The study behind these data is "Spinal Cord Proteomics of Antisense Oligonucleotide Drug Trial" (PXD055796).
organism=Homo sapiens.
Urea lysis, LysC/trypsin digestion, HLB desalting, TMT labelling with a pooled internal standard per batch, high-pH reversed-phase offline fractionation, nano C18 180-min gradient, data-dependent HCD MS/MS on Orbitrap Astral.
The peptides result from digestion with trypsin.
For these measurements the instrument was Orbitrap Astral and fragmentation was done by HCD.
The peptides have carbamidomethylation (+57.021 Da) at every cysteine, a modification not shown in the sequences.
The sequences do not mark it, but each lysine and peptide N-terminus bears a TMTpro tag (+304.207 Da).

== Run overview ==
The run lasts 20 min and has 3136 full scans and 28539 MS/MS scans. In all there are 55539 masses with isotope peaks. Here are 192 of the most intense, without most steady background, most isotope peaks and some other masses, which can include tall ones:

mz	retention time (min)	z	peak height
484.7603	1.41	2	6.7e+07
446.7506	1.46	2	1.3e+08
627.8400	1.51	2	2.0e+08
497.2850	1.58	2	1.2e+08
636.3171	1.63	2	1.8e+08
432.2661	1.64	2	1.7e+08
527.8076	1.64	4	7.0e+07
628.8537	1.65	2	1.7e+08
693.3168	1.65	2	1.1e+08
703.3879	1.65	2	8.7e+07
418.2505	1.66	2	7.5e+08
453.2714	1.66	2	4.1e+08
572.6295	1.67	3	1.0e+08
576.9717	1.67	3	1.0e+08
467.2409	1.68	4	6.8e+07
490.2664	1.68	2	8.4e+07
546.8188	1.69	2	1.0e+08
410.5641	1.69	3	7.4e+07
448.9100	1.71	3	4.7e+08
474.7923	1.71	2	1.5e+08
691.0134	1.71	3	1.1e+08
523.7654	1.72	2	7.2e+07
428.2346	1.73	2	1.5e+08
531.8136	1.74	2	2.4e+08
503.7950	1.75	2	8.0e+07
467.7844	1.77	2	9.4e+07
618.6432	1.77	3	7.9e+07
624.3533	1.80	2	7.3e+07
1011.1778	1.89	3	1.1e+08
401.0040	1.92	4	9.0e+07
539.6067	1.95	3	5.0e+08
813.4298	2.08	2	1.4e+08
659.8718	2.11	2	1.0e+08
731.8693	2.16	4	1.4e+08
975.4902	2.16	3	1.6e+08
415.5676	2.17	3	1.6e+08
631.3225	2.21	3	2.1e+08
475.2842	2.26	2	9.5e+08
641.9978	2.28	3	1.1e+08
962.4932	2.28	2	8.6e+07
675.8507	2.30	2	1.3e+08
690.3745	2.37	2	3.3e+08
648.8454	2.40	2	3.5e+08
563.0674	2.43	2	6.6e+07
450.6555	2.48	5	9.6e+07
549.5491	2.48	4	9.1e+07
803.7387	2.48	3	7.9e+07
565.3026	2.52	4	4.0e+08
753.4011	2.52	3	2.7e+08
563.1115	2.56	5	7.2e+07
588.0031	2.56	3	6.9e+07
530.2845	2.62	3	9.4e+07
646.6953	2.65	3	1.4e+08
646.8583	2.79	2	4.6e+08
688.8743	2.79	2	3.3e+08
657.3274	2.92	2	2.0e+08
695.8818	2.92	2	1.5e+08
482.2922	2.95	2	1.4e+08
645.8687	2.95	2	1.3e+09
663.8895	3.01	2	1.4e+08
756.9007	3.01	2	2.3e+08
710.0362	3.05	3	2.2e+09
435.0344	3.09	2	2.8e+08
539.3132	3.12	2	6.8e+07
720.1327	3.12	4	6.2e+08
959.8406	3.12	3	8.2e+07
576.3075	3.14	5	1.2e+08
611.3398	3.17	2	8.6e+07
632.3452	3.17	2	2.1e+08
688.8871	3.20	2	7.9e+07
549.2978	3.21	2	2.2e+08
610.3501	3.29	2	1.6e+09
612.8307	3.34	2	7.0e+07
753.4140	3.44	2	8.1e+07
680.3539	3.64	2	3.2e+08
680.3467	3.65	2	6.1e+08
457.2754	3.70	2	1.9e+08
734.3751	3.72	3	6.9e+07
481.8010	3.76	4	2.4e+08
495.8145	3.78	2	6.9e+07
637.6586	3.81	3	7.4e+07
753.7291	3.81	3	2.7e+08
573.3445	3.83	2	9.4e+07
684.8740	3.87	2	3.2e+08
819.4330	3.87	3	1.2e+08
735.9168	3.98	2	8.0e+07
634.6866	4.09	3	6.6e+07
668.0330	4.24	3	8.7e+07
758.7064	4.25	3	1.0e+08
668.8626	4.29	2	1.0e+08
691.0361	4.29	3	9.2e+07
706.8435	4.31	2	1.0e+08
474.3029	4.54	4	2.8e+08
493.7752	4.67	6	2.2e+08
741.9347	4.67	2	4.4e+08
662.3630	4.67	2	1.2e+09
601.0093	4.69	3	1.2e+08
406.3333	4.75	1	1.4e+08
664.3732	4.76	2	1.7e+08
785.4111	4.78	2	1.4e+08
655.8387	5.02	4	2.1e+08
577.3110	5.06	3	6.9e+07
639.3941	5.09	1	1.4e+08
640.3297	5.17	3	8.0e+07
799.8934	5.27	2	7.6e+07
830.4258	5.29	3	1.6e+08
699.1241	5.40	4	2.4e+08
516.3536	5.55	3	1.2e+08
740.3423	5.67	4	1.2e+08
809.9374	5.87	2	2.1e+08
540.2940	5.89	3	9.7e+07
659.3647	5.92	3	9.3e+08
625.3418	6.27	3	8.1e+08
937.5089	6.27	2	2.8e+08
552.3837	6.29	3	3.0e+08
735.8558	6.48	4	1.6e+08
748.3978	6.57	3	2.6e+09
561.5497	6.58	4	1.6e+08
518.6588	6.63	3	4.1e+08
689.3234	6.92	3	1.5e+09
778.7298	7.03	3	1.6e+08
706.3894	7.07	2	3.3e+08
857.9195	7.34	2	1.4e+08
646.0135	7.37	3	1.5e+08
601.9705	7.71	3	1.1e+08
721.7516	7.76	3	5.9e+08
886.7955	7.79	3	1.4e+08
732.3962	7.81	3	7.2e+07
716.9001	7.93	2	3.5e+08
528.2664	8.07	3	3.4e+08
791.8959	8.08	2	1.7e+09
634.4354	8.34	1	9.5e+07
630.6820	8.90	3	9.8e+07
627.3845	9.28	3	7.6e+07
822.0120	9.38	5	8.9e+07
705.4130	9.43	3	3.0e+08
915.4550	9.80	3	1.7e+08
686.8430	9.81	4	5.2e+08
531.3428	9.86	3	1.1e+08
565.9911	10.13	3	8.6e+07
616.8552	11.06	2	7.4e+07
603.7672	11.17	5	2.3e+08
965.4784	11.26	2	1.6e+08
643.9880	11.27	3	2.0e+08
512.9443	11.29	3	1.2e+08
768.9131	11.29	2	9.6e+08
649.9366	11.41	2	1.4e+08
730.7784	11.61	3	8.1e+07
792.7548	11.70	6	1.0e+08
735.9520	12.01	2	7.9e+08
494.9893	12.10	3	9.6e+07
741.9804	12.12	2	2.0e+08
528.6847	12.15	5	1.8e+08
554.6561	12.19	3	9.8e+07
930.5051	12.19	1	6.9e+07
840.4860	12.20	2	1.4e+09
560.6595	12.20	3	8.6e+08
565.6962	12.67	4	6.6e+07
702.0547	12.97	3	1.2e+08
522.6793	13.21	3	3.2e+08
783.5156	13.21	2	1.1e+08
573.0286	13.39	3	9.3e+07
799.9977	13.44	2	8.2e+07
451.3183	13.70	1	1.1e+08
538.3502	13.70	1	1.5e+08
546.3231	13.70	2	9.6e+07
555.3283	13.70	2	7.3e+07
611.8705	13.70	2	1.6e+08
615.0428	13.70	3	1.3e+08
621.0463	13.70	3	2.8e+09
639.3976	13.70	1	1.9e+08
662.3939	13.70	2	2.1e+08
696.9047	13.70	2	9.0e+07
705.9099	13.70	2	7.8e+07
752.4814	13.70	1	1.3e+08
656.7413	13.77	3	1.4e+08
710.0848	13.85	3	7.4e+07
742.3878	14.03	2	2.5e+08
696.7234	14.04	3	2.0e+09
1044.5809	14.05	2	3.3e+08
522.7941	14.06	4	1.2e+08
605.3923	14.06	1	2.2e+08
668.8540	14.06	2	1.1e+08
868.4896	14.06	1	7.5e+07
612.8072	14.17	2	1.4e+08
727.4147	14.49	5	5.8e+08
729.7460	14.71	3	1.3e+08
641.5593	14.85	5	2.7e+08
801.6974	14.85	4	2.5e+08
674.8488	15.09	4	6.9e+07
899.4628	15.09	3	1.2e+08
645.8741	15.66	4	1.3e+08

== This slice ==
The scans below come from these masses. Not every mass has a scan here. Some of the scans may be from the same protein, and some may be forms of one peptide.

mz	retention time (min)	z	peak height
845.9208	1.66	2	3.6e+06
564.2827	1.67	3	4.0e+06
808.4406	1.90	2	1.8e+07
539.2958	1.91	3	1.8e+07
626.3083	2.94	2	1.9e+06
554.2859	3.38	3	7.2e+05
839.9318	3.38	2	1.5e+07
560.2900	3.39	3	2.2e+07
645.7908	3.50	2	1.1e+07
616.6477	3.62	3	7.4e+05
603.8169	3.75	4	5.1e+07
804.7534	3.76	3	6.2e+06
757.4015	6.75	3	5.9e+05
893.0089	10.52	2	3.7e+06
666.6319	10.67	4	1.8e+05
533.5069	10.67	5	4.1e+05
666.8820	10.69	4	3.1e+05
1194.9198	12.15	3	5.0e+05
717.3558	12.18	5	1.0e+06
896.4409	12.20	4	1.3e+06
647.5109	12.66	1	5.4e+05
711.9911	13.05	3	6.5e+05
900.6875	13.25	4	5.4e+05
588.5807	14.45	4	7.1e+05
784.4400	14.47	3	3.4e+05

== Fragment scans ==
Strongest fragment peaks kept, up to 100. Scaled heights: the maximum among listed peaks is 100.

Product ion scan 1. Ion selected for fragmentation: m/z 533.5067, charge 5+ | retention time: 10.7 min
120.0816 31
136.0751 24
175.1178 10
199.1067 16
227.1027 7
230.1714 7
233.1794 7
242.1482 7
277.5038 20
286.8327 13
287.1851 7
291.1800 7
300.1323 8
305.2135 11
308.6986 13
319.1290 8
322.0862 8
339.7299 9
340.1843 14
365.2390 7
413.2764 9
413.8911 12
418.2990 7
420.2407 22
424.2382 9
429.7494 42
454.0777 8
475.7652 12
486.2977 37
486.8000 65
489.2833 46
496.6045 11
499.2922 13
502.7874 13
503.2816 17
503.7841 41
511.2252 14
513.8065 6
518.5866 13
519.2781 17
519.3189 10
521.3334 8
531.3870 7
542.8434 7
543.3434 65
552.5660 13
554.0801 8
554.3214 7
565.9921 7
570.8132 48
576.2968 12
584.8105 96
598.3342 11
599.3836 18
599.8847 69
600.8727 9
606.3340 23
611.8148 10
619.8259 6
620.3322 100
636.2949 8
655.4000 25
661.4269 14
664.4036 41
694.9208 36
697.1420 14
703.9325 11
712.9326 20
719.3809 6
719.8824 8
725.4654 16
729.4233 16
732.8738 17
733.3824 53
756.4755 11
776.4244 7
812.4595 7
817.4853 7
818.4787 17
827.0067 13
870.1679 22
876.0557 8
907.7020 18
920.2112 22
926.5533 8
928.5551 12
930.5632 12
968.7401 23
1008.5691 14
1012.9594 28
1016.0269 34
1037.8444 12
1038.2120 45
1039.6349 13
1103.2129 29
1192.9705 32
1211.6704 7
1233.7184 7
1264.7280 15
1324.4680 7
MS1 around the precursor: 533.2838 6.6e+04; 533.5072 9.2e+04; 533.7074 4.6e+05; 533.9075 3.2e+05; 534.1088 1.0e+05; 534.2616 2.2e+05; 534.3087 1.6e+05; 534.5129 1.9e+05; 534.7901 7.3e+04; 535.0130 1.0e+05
First choice: RHPYFYAPELLFFAKR [very strong, 99%]
Source protein: Albumin (ALB, P02768)
Labelled peaks:
120.0816	immonium F
136.0751	immonium Y
175.1178	y1
286.8327	b4+++
291.1800	b2-NH3++
305.2135	intact tag
339.7299	y3++
340.1843	int. PEL
413.8911	b7+++
429.7494	b4++
486.8000	y5++
503.2816	b5++
543.3434	y6++
576.2968	b6-NH3++
584.8105	b6++
599.8847	y7++
611.8148	b7-NH3++
620.3322	b7++
655.4000	y8-H2O++
661.4269	y3-NH3
664.4036	y8++
703.9325	y9-H2O++
712.9326	y9++
733.3824	b9++

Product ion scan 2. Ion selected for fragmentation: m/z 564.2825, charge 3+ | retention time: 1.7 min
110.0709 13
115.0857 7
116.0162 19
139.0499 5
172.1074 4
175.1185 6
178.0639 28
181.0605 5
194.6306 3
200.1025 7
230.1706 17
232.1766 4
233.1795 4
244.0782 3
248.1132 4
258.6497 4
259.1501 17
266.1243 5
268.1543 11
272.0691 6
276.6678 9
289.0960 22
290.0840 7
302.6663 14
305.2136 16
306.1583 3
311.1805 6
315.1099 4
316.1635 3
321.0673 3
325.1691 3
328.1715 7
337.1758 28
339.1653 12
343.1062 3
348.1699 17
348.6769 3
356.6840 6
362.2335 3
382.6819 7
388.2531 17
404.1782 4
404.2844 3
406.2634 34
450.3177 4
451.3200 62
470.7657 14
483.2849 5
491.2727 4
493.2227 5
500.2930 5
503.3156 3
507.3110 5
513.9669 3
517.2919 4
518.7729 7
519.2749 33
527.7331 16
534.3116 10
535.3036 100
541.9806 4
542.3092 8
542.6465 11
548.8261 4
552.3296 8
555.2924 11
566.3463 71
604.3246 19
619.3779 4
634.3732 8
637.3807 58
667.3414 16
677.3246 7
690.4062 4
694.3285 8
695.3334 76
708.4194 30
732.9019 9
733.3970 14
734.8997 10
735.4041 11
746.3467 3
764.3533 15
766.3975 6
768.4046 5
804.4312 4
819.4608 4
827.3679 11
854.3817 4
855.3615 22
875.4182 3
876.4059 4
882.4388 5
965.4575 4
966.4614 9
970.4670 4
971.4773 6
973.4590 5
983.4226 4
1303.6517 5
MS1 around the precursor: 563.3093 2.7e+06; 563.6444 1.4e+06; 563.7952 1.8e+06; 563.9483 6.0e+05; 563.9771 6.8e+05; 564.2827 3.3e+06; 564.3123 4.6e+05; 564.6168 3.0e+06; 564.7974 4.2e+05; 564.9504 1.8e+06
First choice: TECCQAADK [very strong, 99%]
Source protein: Albumin (ALB, P02768)
Labelled peaks:
172.1074	int. QA-CO
200.1025	int. QA
289.0960	int. CQ
305.2136	intact tag
321.0673	int. CC
406.2634	b1
451.3200	y1
507.3110	a2
517.2919	b2-H2O
535.3036	b2
566.3463	y2
619.3779	y3-H2O
637.3807	y3
667.3414	a3
677.3246	b3-H2O
690.4062	y4-H2O
695.3334	b3
708.4194	y4
827.3679	a4
855.3615	b4
983.4226	b5

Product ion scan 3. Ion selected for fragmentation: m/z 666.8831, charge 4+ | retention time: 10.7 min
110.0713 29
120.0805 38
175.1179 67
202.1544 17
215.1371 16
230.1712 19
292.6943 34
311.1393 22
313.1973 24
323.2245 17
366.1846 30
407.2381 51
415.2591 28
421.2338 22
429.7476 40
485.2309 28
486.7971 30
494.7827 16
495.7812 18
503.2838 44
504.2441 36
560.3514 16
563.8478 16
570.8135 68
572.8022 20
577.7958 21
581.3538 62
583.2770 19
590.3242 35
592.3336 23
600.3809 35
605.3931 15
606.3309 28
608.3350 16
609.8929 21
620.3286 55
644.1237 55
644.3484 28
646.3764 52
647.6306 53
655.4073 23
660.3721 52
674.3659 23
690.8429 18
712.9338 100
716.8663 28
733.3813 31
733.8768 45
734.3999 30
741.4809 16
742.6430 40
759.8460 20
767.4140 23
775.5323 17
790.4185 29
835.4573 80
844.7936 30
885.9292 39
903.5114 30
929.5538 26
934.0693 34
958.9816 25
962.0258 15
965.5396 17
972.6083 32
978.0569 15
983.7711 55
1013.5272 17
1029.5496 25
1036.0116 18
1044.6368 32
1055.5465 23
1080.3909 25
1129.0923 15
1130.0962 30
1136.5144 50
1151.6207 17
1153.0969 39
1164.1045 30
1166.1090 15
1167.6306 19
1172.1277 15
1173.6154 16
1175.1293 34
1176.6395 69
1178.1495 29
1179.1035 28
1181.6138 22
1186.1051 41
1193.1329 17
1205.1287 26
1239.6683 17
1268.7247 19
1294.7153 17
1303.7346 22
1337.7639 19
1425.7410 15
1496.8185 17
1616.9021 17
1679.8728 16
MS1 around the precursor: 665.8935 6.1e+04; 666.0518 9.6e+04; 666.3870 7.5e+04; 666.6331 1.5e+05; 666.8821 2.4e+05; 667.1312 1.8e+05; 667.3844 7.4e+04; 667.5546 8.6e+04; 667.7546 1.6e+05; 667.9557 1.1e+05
First choice: RHPYFYAPELLFFAKR as its M+1 isotope [very weak, 35%]
Source protein: Albumin (ALB, P02768), if the peptide is right
Labelled peaks:
110.0713	immonium H
120.0805	immonium F
175.1179	y1
421.2338	b4-NH3++
429.7476	b4++
486.7971	y5++
503.2838	b5++
581.3538	b2-NH3
620.3286	b7++
655.4073	y8-H2O++
712.9338	y9++
733.3813	b9++
733.8768	b9++ isotope
903.5114	y12++
972.6083	y5
1239.6683	b7

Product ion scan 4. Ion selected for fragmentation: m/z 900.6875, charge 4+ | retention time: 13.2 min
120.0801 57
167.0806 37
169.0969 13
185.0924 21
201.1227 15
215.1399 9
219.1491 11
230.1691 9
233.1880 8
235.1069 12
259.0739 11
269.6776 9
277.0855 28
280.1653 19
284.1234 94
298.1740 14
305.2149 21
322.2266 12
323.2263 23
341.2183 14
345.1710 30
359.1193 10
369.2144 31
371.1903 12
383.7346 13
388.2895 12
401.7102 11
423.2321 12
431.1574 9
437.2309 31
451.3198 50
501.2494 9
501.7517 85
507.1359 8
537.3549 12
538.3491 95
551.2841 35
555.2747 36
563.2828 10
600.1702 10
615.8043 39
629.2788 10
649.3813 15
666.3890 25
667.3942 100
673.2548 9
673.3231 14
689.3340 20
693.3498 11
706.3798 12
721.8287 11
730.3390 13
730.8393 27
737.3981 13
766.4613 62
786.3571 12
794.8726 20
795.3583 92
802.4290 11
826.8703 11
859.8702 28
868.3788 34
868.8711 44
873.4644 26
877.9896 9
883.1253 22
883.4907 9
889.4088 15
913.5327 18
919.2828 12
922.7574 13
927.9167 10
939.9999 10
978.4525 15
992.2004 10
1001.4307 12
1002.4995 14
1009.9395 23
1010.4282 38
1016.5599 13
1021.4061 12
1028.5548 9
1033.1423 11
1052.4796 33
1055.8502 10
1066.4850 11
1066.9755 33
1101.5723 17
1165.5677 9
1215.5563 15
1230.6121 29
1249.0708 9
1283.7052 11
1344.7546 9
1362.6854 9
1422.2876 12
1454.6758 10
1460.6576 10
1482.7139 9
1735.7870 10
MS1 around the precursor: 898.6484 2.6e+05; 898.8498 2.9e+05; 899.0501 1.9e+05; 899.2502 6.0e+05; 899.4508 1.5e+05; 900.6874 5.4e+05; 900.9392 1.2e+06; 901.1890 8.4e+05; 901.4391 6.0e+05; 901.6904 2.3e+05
First choice: SHCIAEVEN[Deamidated]DEM[Oxidation]PADLPSLAADFVESK [strong, 95%]
Source protein: Albumin (ALB, P02768)
Labelled peaks:
120.0801	immonium F
167.0806	int. PS-H2O
169.0969	int. PA
185.0924	int. PS
201.1227	int. SL
259.0739	int. EM[Oxidation]-H2O
269.6776	y2++
277.0855	int. EM[Oxidation]
280.1653	int. LPS-H2O
284.1234	int. PAD
298.1740	int. LPS
305.2149	intact tag
345.1710	b3++
369.2144	int. PSLA
371.1903	int. LAAD
383.7346	y4++
401.7102	b4++
431.1574	int. M[Oxidation]PAD
437.2309	b5++
451.3198	y1
501.7517	b6++
507.1359	int. N[Deamidated]DEM[Oxidation]
538.3491	y2
551.2841	b7++
555.2747	int. PSLAAD
615.8043	b8++
649.3813	y3-H2O
667.3942	y3
673.3231	b9++
689.3340	b3
721.8287	b10-H2O++
730.8393	b10++
766.4613	y4
786.3571	b11-H2O++
795.3583	b11++
802.4290	b4
859.8702	b12-H2O++
868.8711	b12++
873.4644	b5
913.5327	y5
1001.4307	b15-H2O++
1002.4995	b6
1010.4282	b15++
1028.5548	y6
1066.9755	b16++
1101.5723	b7
1215.5563	b19++
1230.6121	b8
1283.7052	y9
1460.6576	b10

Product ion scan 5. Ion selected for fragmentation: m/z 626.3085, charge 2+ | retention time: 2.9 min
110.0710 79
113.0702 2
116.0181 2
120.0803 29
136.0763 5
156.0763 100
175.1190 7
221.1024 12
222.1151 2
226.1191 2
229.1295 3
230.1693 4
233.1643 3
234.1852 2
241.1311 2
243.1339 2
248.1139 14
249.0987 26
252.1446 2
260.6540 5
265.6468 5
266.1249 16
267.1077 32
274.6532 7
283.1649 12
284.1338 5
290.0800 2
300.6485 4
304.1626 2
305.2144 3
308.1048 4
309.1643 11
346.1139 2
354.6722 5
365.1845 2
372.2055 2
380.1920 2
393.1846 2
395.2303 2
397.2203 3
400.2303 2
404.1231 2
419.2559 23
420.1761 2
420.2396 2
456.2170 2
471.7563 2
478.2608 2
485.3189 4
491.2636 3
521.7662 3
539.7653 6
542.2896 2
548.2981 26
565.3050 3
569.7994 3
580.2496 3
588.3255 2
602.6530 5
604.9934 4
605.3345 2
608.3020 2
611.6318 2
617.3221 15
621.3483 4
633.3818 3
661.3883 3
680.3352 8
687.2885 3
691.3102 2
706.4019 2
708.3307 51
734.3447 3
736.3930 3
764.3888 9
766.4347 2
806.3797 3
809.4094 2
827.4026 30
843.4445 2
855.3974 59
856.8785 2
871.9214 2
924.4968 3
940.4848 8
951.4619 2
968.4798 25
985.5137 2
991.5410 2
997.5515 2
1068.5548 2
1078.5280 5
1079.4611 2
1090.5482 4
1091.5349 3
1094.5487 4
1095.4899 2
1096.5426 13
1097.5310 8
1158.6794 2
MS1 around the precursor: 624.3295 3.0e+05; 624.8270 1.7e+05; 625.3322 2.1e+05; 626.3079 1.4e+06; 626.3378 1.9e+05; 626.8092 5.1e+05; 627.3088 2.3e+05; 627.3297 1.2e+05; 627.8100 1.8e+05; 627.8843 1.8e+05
First choice: NECFLQH [very strong, 99%]
Source protein: Albumin (ALB, P02768)
Labelled peaks:
110.0710	immonium H
120.0803	immonium F
156.0763	y1
266.1249	y2-H2O
267.1077	y2-NH3
284.1338	y2
290.0800	int. EC
305.2144	intact tag
308.1048	int. CF
380.1920	y3-NH3
397.2203	y3
419.2559	b1
548.2981	b2
680.3352	a3
687.2885	y5-NH3
708.3307	b3
827.4026	a4
855.3974	b4
940.4848	a5
951.4619	b5-NH3
968.4798	b5
1078.5280	b6-H2O
1096.5426	b6

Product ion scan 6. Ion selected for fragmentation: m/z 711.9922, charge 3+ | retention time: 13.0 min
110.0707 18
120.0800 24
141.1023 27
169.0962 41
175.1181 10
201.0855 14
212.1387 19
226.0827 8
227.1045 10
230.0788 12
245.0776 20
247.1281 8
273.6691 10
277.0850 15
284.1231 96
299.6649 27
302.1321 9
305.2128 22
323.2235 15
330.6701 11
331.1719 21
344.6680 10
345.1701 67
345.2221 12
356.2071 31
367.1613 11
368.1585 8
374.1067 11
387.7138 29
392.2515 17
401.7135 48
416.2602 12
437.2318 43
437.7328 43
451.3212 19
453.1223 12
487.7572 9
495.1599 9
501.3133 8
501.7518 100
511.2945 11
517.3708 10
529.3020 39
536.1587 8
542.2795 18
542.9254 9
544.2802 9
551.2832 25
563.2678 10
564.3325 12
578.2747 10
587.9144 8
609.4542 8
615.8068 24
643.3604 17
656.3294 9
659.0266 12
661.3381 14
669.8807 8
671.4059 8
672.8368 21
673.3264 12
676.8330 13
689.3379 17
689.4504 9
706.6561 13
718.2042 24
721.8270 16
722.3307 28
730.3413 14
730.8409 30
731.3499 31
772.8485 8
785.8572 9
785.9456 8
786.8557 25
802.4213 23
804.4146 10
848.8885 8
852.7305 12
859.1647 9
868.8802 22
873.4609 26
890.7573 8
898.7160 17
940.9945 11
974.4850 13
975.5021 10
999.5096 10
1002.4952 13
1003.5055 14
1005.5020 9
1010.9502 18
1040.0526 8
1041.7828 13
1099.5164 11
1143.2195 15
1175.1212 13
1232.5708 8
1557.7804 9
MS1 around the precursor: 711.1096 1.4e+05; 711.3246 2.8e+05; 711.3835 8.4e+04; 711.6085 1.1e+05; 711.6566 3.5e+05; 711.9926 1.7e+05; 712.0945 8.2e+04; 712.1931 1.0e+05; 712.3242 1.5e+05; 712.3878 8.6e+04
Relative to scan 4, this peptide measures about 1465.77 Da lighter. The peaks in common include that scan's b4, b4++, b5, b5++, b6, b6++, b7++ and b8++.
First choice: SHCIAEVENDEMPADL [very strong, 99%]
Source protein: Albumin (ALB, P02768)
Labelled peaks:
110.0707	immonium H
247.1281	y2
284.1231	int. PAD
305.2128	intact tag
345.1701	b3++
392.2515	b1
401.7135	b4++
437.2318	b5++
437.7328	b5++ isotope
501.3133	a2
501.7518	b6++
511.2945	b2-H2O
529.3020	b2
542.2795	b7-H2O++
551.2832	b7++
615.8068	b8++
661.3381	a3
672.8368	b9++
689.3379	b3
721.8270	b10-NH3++
730.3413	b10++
785.8572	b11-H2O++
802.4213	b4
873.4609	b5
1002.4952	b6
1003.5055	b6 isotope

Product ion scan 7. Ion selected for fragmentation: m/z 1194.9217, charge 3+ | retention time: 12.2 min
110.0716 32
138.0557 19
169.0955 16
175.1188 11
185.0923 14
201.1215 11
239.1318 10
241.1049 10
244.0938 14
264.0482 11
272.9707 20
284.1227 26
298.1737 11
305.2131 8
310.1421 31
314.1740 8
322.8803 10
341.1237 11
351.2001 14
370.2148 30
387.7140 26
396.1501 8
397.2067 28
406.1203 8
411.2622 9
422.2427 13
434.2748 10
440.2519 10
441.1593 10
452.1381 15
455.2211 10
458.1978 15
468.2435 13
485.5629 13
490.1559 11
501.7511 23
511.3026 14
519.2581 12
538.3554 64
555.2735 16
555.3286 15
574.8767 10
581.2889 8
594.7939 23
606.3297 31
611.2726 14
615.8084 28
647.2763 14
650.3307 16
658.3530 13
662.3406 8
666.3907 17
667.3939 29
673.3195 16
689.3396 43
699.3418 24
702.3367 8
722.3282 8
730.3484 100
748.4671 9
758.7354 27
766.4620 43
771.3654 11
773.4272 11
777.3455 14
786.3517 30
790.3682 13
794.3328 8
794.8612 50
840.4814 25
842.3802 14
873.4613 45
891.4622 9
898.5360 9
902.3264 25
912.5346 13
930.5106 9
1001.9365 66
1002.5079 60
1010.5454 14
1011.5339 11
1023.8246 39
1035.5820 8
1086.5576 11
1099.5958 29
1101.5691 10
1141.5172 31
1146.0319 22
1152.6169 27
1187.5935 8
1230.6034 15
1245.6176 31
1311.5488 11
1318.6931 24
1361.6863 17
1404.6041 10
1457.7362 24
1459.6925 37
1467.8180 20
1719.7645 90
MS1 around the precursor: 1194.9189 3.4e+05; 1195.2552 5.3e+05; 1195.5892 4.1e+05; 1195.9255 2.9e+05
Compared with scan 6, the neutral mass is about 1448.79 Da heavier. Recurring here: scan 6's b3, b5, b6, b6++, b8++ and b10++.
First choice: SHCIAEVENDEMPADLPSLAADFVESK [very strong, 99%]
Source protein: Albumin (ALB, P02768)
Labelled peaks:
110.0716	immonium H
169.0955	int. PA
185.0923	int. PS
201.1215	int. SL
244.0938	int. EN
284.1227	int. PAD
298.1737	int. LPS
305.2131	intact tag
314.1740	int. IAE
397.2067	int. PADL
411.2622	int. LPSL
440.2519	int. PSLAA
501.7511	b6++
511.3026	b2-H2O
538.3554	y2
555.2735	int. PSLAAD
581.2889	int. PADLPS
615.8084	b8++
667.3939	y3
689.3396	b3
730.3484	b10++
748.4671	y4-H2O
766.4620	y4
786.3517	b11-NH3++
794.8612	b11++
873.4613	b5
1001.9365	b15++
1002.5079	b6
1010.5454	y6-H2O
1011.5339	y6-NH3
1099.5958	y7
1101.5691	b7
1141.5172	b18-H2O++
1152.6169	y8-H2O
1230.6034	b8
1459.6925	b10
1467.8180	y11
1719.7645	b12

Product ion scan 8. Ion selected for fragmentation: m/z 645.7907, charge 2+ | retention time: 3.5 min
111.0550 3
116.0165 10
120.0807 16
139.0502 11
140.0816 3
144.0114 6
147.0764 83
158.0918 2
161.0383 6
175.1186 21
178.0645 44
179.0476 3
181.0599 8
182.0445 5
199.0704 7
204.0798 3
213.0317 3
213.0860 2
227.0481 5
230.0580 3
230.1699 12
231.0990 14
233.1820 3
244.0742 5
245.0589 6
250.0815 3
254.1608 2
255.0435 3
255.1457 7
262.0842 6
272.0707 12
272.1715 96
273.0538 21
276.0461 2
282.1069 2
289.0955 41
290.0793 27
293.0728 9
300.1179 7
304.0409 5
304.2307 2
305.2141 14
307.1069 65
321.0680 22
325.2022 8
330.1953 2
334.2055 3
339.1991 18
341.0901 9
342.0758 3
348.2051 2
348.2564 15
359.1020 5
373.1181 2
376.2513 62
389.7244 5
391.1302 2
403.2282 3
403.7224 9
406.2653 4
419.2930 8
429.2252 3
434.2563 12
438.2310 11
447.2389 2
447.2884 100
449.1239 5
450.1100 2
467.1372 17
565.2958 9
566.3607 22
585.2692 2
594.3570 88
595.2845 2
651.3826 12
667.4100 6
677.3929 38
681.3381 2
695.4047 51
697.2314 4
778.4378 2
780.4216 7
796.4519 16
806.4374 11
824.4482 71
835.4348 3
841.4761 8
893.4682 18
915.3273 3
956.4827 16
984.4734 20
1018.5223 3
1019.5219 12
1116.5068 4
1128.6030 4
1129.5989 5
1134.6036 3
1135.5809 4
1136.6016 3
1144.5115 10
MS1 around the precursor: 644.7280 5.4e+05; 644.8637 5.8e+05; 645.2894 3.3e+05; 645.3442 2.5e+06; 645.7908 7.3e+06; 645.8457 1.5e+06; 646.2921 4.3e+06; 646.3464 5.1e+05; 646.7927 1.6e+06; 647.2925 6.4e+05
First choice: AAFTECCQ [very strong, 99%]
Source protein: Albumin (ALB, P02768)
Labelled peaks:
120.0807	immonium F
147.0764	y1
213.0860	int. TE-H2O
231.0990	int. TE
289.0955	y2-H2O
290.0793	y2-NH3
293.0728	int. CC-CO
305.2141	intact tag
307.1069	y2
321.0680	int. CC
348.2564	a1
373.1181	int. TEC-H2O
376.2513	b1
391.1302	int. TEC
419.2930	a2
447.2884	b2
449.1239	y3-H2O
450.1100	y3-NH3
467.1372	y3
566.3607	a3
594.3570	b3
667.4100	a4
677.3929	b4-H2O
695.4047	b4
697.2314	y5
796.4519	a5
806.4374	b5-H2O
824.4482	b5
915.3273	y7
956.4827	a6
984.4734	b6
1116.5068	a7
1144.5115	b7

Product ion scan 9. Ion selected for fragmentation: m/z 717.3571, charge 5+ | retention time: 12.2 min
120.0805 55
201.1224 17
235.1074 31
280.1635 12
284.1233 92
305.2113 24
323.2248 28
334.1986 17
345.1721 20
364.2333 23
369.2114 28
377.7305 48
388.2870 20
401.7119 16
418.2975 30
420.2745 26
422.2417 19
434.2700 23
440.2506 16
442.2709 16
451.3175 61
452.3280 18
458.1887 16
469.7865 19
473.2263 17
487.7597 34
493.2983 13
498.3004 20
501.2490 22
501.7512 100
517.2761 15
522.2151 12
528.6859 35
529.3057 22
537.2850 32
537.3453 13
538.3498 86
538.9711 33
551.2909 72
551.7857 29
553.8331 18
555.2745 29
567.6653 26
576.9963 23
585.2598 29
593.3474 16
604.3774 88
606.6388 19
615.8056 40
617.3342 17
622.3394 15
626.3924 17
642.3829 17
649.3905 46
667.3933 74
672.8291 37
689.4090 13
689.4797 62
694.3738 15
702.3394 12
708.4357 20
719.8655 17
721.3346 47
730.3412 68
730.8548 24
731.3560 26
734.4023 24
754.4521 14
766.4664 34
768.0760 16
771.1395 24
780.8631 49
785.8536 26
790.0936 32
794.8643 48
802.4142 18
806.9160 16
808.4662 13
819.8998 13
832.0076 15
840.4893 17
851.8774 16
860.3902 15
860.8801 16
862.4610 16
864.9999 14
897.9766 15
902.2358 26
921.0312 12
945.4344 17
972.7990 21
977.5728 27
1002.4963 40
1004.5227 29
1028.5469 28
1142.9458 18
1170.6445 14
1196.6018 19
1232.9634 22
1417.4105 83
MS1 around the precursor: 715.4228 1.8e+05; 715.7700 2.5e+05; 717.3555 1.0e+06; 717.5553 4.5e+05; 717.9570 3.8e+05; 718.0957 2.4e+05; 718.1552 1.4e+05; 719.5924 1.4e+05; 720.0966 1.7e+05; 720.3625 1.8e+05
The same neutral mass as scan 7, at another charge and at about the same time. Shared peaks include that scan's b6, b6++, b8++, b10++, b11++, y2, y3 and y4.
First choice: SHCIAEVENDEMPADLPSLAADFVESK [very strong, 99%]
Source protein: Albumin (ALB, P02768)
Labelled peaks:
120.0805	immonium F
284.1233	int. PAD
305.2113	intact tag
334.1986	y3++
345.1721	b3++
369.2114	int. PSLA
401.7119	b4++
440.2506	int. PSLAA
451.3175	y1
458.1887	int. VEND
501.7512	b6++
529.3057	b2
538.3498	y2
551.2909	b7++
555.2745	int. PSLAAD
615.8056	b8++
649.3905	y3-H2O
667.3933	y3
672.8291	b9++
721.3346	b10-H2O++
730.3412	b10++
734.4023	y11++
766.4664	y4
785.8536	b11-H2O++
794.8643	b11++
802.4142	b4
851.8774	b12-NH3++
860.3902	b12++
1002.4963	b6
1028.5469	y6
1170.6445	y8

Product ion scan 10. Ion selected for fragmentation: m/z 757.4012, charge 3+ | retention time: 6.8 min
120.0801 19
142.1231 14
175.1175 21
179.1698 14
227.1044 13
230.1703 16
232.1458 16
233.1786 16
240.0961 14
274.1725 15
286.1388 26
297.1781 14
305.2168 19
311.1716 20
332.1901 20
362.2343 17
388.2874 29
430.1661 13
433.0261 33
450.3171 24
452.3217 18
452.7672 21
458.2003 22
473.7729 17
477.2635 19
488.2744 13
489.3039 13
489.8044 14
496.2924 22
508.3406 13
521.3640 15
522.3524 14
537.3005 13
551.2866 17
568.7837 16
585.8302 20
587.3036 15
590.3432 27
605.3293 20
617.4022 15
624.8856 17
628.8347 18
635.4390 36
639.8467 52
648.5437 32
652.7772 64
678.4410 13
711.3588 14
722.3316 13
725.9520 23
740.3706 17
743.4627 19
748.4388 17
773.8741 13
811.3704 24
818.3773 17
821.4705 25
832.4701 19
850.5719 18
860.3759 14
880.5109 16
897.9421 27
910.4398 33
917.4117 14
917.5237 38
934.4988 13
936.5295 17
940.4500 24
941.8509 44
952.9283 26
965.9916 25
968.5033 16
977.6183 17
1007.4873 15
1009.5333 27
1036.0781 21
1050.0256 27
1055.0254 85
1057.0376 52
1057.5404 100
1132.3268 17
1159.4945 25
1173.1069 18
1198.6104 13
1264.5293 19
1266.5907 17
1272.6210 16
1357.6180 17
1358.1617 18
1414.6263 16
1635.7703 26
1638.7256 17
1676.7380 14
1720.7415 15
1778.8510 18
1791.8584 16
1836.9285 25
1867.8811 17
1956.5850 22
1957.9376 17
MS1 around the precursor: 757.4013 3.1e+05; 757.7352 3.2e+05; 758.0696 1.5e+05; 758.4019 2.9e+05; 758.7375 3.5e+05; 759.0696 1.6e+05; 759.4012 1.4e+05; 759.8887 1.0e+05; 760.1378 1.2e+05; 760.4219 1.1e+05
First choice: GDLLECADDRADLAK [strong, 85%]
Source protein: Albumin (ALB, P02768)
Labelled peaks:
362.2343	b1
477.2635	b2
489.3039	y6++
489.8044	y6++ isotope
522.3524	y2
590.3432	b3
635.4390	y3
639.8467	y9++
711.3588	y10-NH3++
818.3773	b12++
832.4701	b5
910.4398	b14++
1635.7703	b12

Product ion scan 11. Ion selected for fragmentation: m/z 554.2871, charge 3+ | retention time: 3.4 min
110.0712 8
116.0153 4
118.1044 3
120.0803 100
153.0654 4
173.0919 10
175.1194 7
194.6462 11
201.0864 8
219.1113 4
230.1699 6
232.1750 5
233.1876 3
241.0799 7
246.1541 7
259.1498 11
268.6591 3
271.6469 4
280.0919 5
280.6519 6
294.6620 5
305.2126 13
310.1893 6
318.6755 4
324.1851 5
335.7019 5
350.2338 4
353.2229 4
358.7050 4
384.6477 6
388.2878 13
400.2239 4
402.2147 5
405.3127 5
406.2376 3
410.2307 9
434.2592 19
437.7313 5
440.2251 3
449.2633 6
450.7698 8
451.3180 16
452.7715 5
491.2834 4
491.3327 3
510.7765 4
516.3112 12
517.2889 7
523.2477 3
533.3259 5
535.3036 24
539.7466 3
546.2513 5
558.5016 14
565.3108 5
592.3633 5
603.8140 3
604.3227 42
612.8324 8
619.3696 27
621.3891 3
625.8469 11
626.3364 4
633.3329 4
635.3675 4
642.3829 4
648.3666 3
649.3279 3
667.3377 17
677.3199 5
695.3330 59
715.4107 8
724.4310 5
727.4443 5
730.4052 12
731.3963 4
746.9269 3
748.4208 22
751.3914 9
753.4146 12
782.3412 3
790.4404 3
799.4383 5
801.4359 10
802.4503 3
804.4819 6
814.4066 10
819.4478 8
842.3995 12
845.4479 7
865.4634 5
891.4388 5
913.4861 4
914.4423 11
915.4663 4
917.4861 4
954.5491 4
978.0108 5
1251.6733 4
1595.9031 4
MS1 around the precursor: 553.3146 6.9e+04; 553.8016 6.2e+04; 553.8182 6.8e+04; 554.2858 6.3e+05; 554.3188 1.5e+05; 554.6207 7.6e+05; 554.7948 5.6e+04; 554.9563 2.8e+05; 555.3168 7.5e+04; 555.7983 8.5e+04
First choice: ETCFAEE[Dehydrated]GK [moderate, 80%]; else ETCFAE[Dehydrated]EGK [very weak, 5%]
The doubt is over which residue is modified.
Source protein: Albumin (ALB, P02768)
Labelled peaks, assuming the first:
120.0803	immonium F
173.0919	int. AE-CO
201.0864	int. AE
219.1113	int. FA
241.0799	int. EE[Dehydrated]
305.2126	intact tag
310.1893	y3++
410.2307	y5++
434.2592	b1
451.3180	y1
517.2889	b2-H2O
535.3036	b2
619.3696	y3
667.3377	a3
677.3199	b3-H2O
695.3330	b3
730.4052	y4-H2O
731.3963	y4-NH3
748.4208	y4
801.4359	y5-H2O
814.4066	a4
819.4478	y5
842.3995	b4

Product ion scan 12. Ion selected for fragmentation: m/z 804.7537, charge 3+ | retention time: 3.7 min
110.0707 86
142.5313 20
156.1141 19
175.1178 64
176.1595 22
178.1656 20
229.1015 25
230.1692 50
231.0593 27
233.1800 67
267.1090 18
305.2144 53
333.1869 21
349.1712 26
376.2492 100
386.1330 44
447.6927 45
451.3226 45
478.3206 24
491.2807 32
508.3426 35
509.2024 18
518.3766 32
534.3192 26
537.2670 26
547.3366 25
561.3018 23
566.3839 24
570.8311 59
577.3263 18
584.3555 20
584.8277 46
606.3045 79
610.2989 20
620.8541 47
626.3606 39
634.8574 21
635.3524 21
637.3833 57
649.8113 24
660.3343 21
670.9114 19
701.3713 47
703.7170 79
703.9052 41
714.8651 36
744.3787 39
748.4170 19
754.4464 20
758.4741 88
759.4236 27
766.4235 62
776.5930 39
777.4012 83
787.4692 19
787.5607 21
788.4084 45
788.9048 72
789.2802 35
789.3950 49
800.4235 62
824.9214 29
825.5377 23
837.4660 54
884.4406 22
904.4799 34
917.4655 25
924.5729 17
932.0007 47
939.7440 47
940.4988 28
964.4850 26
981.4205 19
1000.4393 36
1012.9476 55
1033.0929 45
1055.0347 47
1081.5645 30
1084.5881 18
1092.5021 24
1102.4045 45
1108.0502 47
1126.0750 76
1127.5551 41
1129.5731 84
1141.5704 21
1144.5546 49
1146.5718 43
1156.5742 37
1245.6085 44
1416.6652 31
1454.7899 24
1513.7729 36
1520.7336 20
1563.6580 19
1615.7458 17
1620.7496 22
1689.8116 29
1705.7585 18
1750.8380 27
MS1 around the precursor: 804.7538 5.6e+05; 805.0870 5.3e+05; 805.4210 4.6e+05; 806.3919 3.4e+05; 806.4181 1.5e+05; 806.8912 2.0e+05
First choice: ADDKETCFAEEGK [very strong, 99%]
Source protein: Albumin (ALB, P02768)
Labelled peaks:
305.2144	intact tag
376.2492	b1
451.3226	y1
491.2807	b2
508.3426	y2
606.3045	b3
634.8574	b6++
637.3833	y3
714.8651	b7++
748.4170	y4-H2O
766.4235	y4
788.4084	b8++
788.9048	b8++ isotope
837.4660	y5
1127.5551	y7-NH3
1144.5546	y7
1245.6085	y8

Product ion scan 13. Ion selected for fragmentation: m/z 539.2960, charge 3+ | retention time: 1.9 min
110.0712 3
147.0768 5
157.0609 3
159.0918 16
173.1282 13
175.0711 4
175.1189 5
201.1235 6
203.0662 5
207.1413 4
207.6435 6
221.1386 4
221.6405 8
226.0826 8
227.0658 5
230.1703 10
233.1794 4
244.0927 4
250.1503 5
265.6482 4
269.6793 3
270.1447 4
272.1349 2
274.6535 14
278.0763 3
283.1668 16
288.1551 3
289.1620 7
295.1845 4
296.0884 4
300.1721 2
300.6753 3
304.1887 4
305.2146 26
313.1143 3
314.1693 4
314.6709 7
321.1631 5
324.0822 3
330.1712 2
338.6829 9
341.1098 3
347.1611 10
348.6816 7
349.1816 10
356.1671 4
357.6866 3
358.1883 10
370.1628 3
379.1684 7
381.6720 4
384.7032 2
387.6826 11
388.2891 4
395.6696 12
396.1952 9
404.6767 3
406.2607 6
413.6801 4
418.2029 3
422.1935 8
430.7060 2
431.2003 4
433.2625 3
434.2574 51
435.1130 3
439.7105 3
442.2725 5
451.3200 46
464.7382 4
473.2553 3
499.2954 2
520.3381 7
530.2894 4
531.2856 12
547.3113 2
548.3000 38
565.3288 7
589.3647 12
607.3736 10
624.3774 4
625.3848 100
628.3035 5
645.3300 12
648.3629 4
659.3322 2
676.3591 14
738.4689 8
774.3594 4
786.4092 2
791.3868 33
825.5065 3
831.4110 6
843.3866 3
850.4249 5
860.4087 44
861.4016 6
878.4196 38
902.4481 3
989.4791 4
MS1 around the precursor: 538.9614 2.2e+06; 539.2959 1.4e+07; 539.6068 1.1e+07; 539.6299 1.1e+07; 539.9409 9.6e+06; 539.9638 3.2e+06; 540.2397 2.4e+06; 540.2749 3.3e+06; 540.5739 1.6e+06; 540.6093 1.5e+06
First choice: ENQDSISSK [very strong, 99%]
Source protein: Albumin (ALB, P02768)
Labelled peaks:
147.0768	int. SS-CO
157.0609	int. SS-H2O
173.1282	int. SI-CO
175.0711	int. SS
201.1235	int. SI
203.0662	int. DS
244.0927	int. QD
269.6793	y2++
270.1447	int. SIS-H2O
288.1551	int. SIS
304.1887	y3-H2O++
305.2146	intact tag
406.2607	a1
434.2574	b1
451.3200	y1
520.3381	y2-H2O
530.2894	b2-H2O
548.3000	b2
607.3736	y3-H2O
625.3848	y3
648.3629	a3
659.3322	b3-NH3
676.3591	b3
738.4689	y4
774.3594	b4-NH3
791.3868	b4
825.5065	y5
850.4249	a5
860.4087	b5-H2O
878.4196	b5

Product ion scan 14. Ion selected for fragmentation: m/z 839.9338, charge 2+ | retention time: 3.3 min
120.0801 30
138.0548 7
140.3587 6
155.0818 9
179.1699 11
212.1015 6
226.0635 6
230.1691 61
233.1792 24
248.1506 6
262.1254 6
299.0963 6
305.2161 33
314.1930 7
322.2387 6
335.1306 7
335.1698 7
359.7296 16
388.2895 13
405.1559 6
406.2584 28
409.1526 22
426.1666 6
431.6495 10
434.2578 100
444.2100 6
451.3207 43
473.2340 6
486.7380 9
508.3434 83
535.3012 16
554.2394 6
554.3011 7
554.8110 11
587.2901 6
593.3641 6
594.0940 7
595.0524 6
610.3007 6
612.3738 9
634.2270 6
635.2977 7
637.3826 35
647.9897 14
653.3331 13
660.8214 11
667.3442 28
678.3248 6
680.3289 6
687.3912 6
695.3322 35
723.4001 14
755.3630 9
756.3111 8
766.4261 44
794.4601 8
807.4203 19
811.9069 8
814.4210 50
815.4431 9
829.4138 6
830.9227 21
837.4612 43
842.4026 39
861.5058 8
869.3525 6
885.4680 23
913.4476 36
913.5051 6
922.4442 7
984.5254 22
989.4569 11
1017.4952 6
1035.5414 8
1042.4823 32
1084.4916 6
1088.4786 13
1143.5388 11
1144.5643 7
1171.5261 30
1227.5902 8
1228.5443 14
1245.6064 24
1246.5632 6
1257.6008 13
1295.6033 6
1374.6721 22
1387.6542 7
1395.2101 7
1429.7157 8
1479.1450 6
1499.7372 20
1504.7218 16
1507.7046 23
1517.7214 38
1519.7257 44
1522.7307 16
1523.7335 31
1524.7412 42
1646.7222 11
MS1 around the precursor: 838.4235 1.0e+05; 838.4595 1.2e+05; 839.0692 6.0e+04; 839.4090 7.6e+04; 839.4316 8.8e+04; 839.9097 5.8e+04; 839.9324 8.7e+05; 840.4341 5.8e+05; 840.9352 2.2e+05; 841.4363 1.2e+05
Compared with scan 12, the neutral mass is about 733.39 Da lighter. The peaks in common include scan 12's y1, y2, y3, y4, y5, y7 and y8.
First choice: ETCFAEEGK [very strong, 99%]
Source protein: Albumin (ALB, P02768)
Labelled peaks:
120.0801	immonium F
305.2161	intact tag
406.2584	a1
409.1526	int. TCF
434.2578	b1
451.3207	y1
508.3434	y2
535.3012	b2
637.3826	y3
667.3442	a3
695.3322	b3
766.4261	y4
830.9227	p-H2O++
837.4612	y5
842.4026	b4
913.4476	b5
984.5254	y6
1042.4823	b6
1144.5643	y7
1171.5261	b7
1227.5902	y8-H2O
1228.5443	b8
1245.6064	y8

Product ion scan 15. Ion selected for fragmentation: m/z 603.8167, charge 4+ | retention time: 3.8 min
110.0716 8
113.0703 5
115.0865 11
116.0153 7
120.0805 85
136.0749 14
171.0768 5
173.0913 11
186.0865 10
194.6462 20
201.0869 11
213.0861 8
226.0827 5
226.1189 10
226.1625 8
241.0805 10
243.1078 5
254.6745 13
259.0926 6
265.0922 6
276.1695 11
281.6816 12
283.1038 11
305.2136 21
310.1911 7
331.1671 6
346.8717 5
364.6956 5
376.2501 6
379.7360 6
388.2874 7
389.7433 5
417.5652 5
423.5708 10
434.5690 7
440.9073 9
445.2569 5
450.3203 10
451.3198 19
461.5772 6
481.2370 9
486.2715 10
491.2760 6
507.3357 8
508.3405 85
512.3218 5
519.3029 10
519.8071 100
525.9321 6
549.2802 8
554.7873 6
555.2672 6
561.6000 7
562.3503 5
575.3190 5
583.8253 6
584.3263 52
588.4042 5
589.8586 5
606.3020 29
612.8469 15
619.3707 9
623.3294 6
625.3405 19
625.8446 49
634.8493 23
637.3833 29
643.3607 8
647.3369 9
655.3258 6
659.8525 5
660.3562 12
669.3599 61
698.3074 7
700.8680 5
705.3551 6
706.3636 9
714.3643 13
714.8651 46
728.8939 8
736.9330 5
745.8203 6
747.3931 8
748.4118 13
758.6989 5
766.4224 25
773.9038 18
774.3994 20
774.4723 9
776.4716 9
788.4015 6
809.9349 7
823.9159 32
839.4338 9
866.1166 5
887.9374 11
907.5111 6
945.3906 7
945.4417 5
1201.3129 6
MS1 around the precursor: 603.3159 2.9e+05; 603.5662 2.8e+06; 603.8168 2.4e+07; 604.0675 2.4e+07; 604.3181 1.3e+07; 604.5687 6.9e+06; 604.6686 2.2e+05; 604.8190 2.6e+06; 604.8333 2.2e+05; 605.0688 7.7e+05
The same neutral mass as scan 12, at another charge and at about the same time. Shared peaks include scan 12's b3, b6++, b7++, b8++, y1, y2, y3 and y4.
First choice: ADDKETCFAEEGK [very strong, 99%]
Source protein: Albumin (ALB, P02768)
Labelled peaks:
120.0805	immonium F
173.0913	int. AE-CO
201.0869	int. AE
226.1625	y1++
241.0805	int. EE-H2O
254.6745	y2++
259.0926	int. EE
305.2136	intact tag
310.1911	y3-H2O++
376.2501	b1
451.3198	y1
491.2760	b2
508.3405	y2
519.8071	b4++
562.3503	int. KE
575.3190	b5-H2O++
584.3263	b5++
606.3020	b3
619.3707	y3-H2O
625.8446	b6-H2O++
634.8493	b6++
637.3833	y3
714.8651	b7++
748.4118	y4-H2O
766.4224	y4
788.4015	b8++
823.9159	b9++

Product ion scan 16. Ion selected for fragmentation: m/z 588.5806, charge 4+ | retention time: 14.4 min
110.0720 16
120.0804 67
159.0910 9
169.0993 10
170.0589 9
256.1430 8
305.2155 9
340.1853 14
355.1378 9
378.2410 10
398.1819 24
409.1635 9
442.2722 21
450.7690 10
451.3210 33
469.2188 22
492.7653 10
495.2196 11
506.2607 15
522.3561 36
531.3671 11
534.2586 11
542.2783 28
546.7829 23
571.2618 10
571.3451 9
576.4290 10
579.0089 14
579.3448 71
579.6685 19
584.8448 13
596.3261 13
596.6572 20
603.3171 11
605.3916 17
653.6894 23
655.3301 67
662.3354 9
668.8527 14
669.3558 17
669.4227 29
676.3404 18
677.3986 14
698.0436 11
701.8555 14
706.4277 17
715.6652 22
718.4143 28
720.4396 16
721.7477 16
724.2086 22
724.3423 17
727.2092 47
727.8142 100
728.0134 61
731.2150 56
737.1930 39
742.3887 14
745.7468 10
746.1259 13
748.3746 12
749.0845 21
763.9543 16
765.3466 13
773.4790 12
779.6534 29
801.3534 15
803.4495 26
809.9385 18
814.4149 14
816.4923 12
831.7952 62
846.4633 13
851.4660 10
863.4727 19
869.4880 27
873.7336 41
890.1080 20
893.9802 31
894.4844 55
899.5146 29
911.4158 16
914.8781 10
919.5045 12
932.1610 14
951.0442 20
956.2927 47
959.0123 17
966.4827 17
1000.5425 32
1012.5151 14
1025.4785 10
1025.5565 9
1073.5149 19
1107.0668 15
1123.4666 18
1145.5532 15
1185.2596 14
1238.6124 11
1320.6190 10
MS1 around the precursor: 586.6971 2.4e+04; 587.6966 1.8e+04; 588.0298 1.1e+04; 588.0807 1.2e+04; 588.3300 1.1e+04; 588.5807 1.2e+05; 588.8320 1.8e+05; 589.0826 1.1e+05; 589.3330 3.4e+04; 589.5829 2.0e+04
First choice: HPYFYAPELLFFAK [very strong, 99%]
Source protein: Albumin (ALB, P02768)
Labelled peaks:
110.0720	immonium H
120.0804	immonium F
305.2155	intact tag
442.2722	b1
451.3210	y1
522.3561	y2
542.2783	b6++
655.3301	b8++
669.4227	y3
816.4923	y4
1012.5151	b5

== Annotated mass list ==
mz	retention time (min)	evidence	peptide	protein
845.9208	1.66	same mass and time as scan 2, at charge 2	TECCQAADK	ALB
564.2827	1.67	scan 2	TECCQAADK	ALB
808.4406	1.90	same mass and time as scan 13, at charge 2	ENQDSISSK	ALB
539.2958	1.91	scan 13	ENQDSISSK	ALB
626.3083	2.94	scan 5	NECFLQH	ALB
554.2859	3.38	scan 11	ETCFAEE[Dehydrated]GK (site uncertain)	ALB
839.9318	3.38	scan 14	ETCFAEEGK	ALB
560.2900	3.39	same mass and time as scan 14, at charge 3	ETCFAEEGK	ALB
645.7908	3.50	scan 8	AAFTECCQ	ALB
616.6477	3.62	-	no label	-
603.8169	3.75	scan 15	ADDKETCFAEEGK	ALB
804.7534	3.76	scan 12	ADDKETCFAEEGK	ALB
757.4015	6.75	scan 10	GDLLECADDRADLAK	ALB
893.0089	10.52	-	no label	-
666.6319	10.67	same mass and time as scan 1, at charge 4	RHPYFYAPELLFFAKR	ALB
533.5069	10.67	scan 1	RHPYFYAPELLFFAKR	ALB
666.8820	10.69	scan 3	RHPYFYAPELLFFAKR as its M+1 isotope (only a guess)	ALB, if the peptide is right
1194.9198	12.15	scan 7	SHCIAEVENDEMPADLPSLAADFVESK	ALB
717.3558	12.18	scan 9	SHCIAEVENDEMPADLPSLAADFVESK	ALB
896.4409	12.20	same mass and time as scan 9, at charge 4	SHCIAEVENDEMPADLPSLAADFVESK	ALB
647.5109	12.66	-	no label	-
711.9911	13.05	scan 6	SHCIAEVENDEMPADL	ALB
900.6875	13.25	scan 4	SHCIAEVEN[Deamidated]DEM[Oxidation]PADLPSLAADFVESK	ALB
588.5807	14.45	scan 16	HPYFYAPELLFFAK	ALB
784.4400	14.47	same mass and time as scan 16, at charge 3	HPYFYAPELLFFAK	ALB

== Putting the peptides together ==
- Scans 1, 2, 4, 5, 6, 7, 8, 9, 10, 11, 12, 13, 14, 15 and 16: 11 peptides of Albumin (ALB, P02768). These scans cover residues 123-129, 169-184, 187-198, 272-286, 290-298, 311-337 and 585-597 of its 609 residues. Scan 3 may belong here too.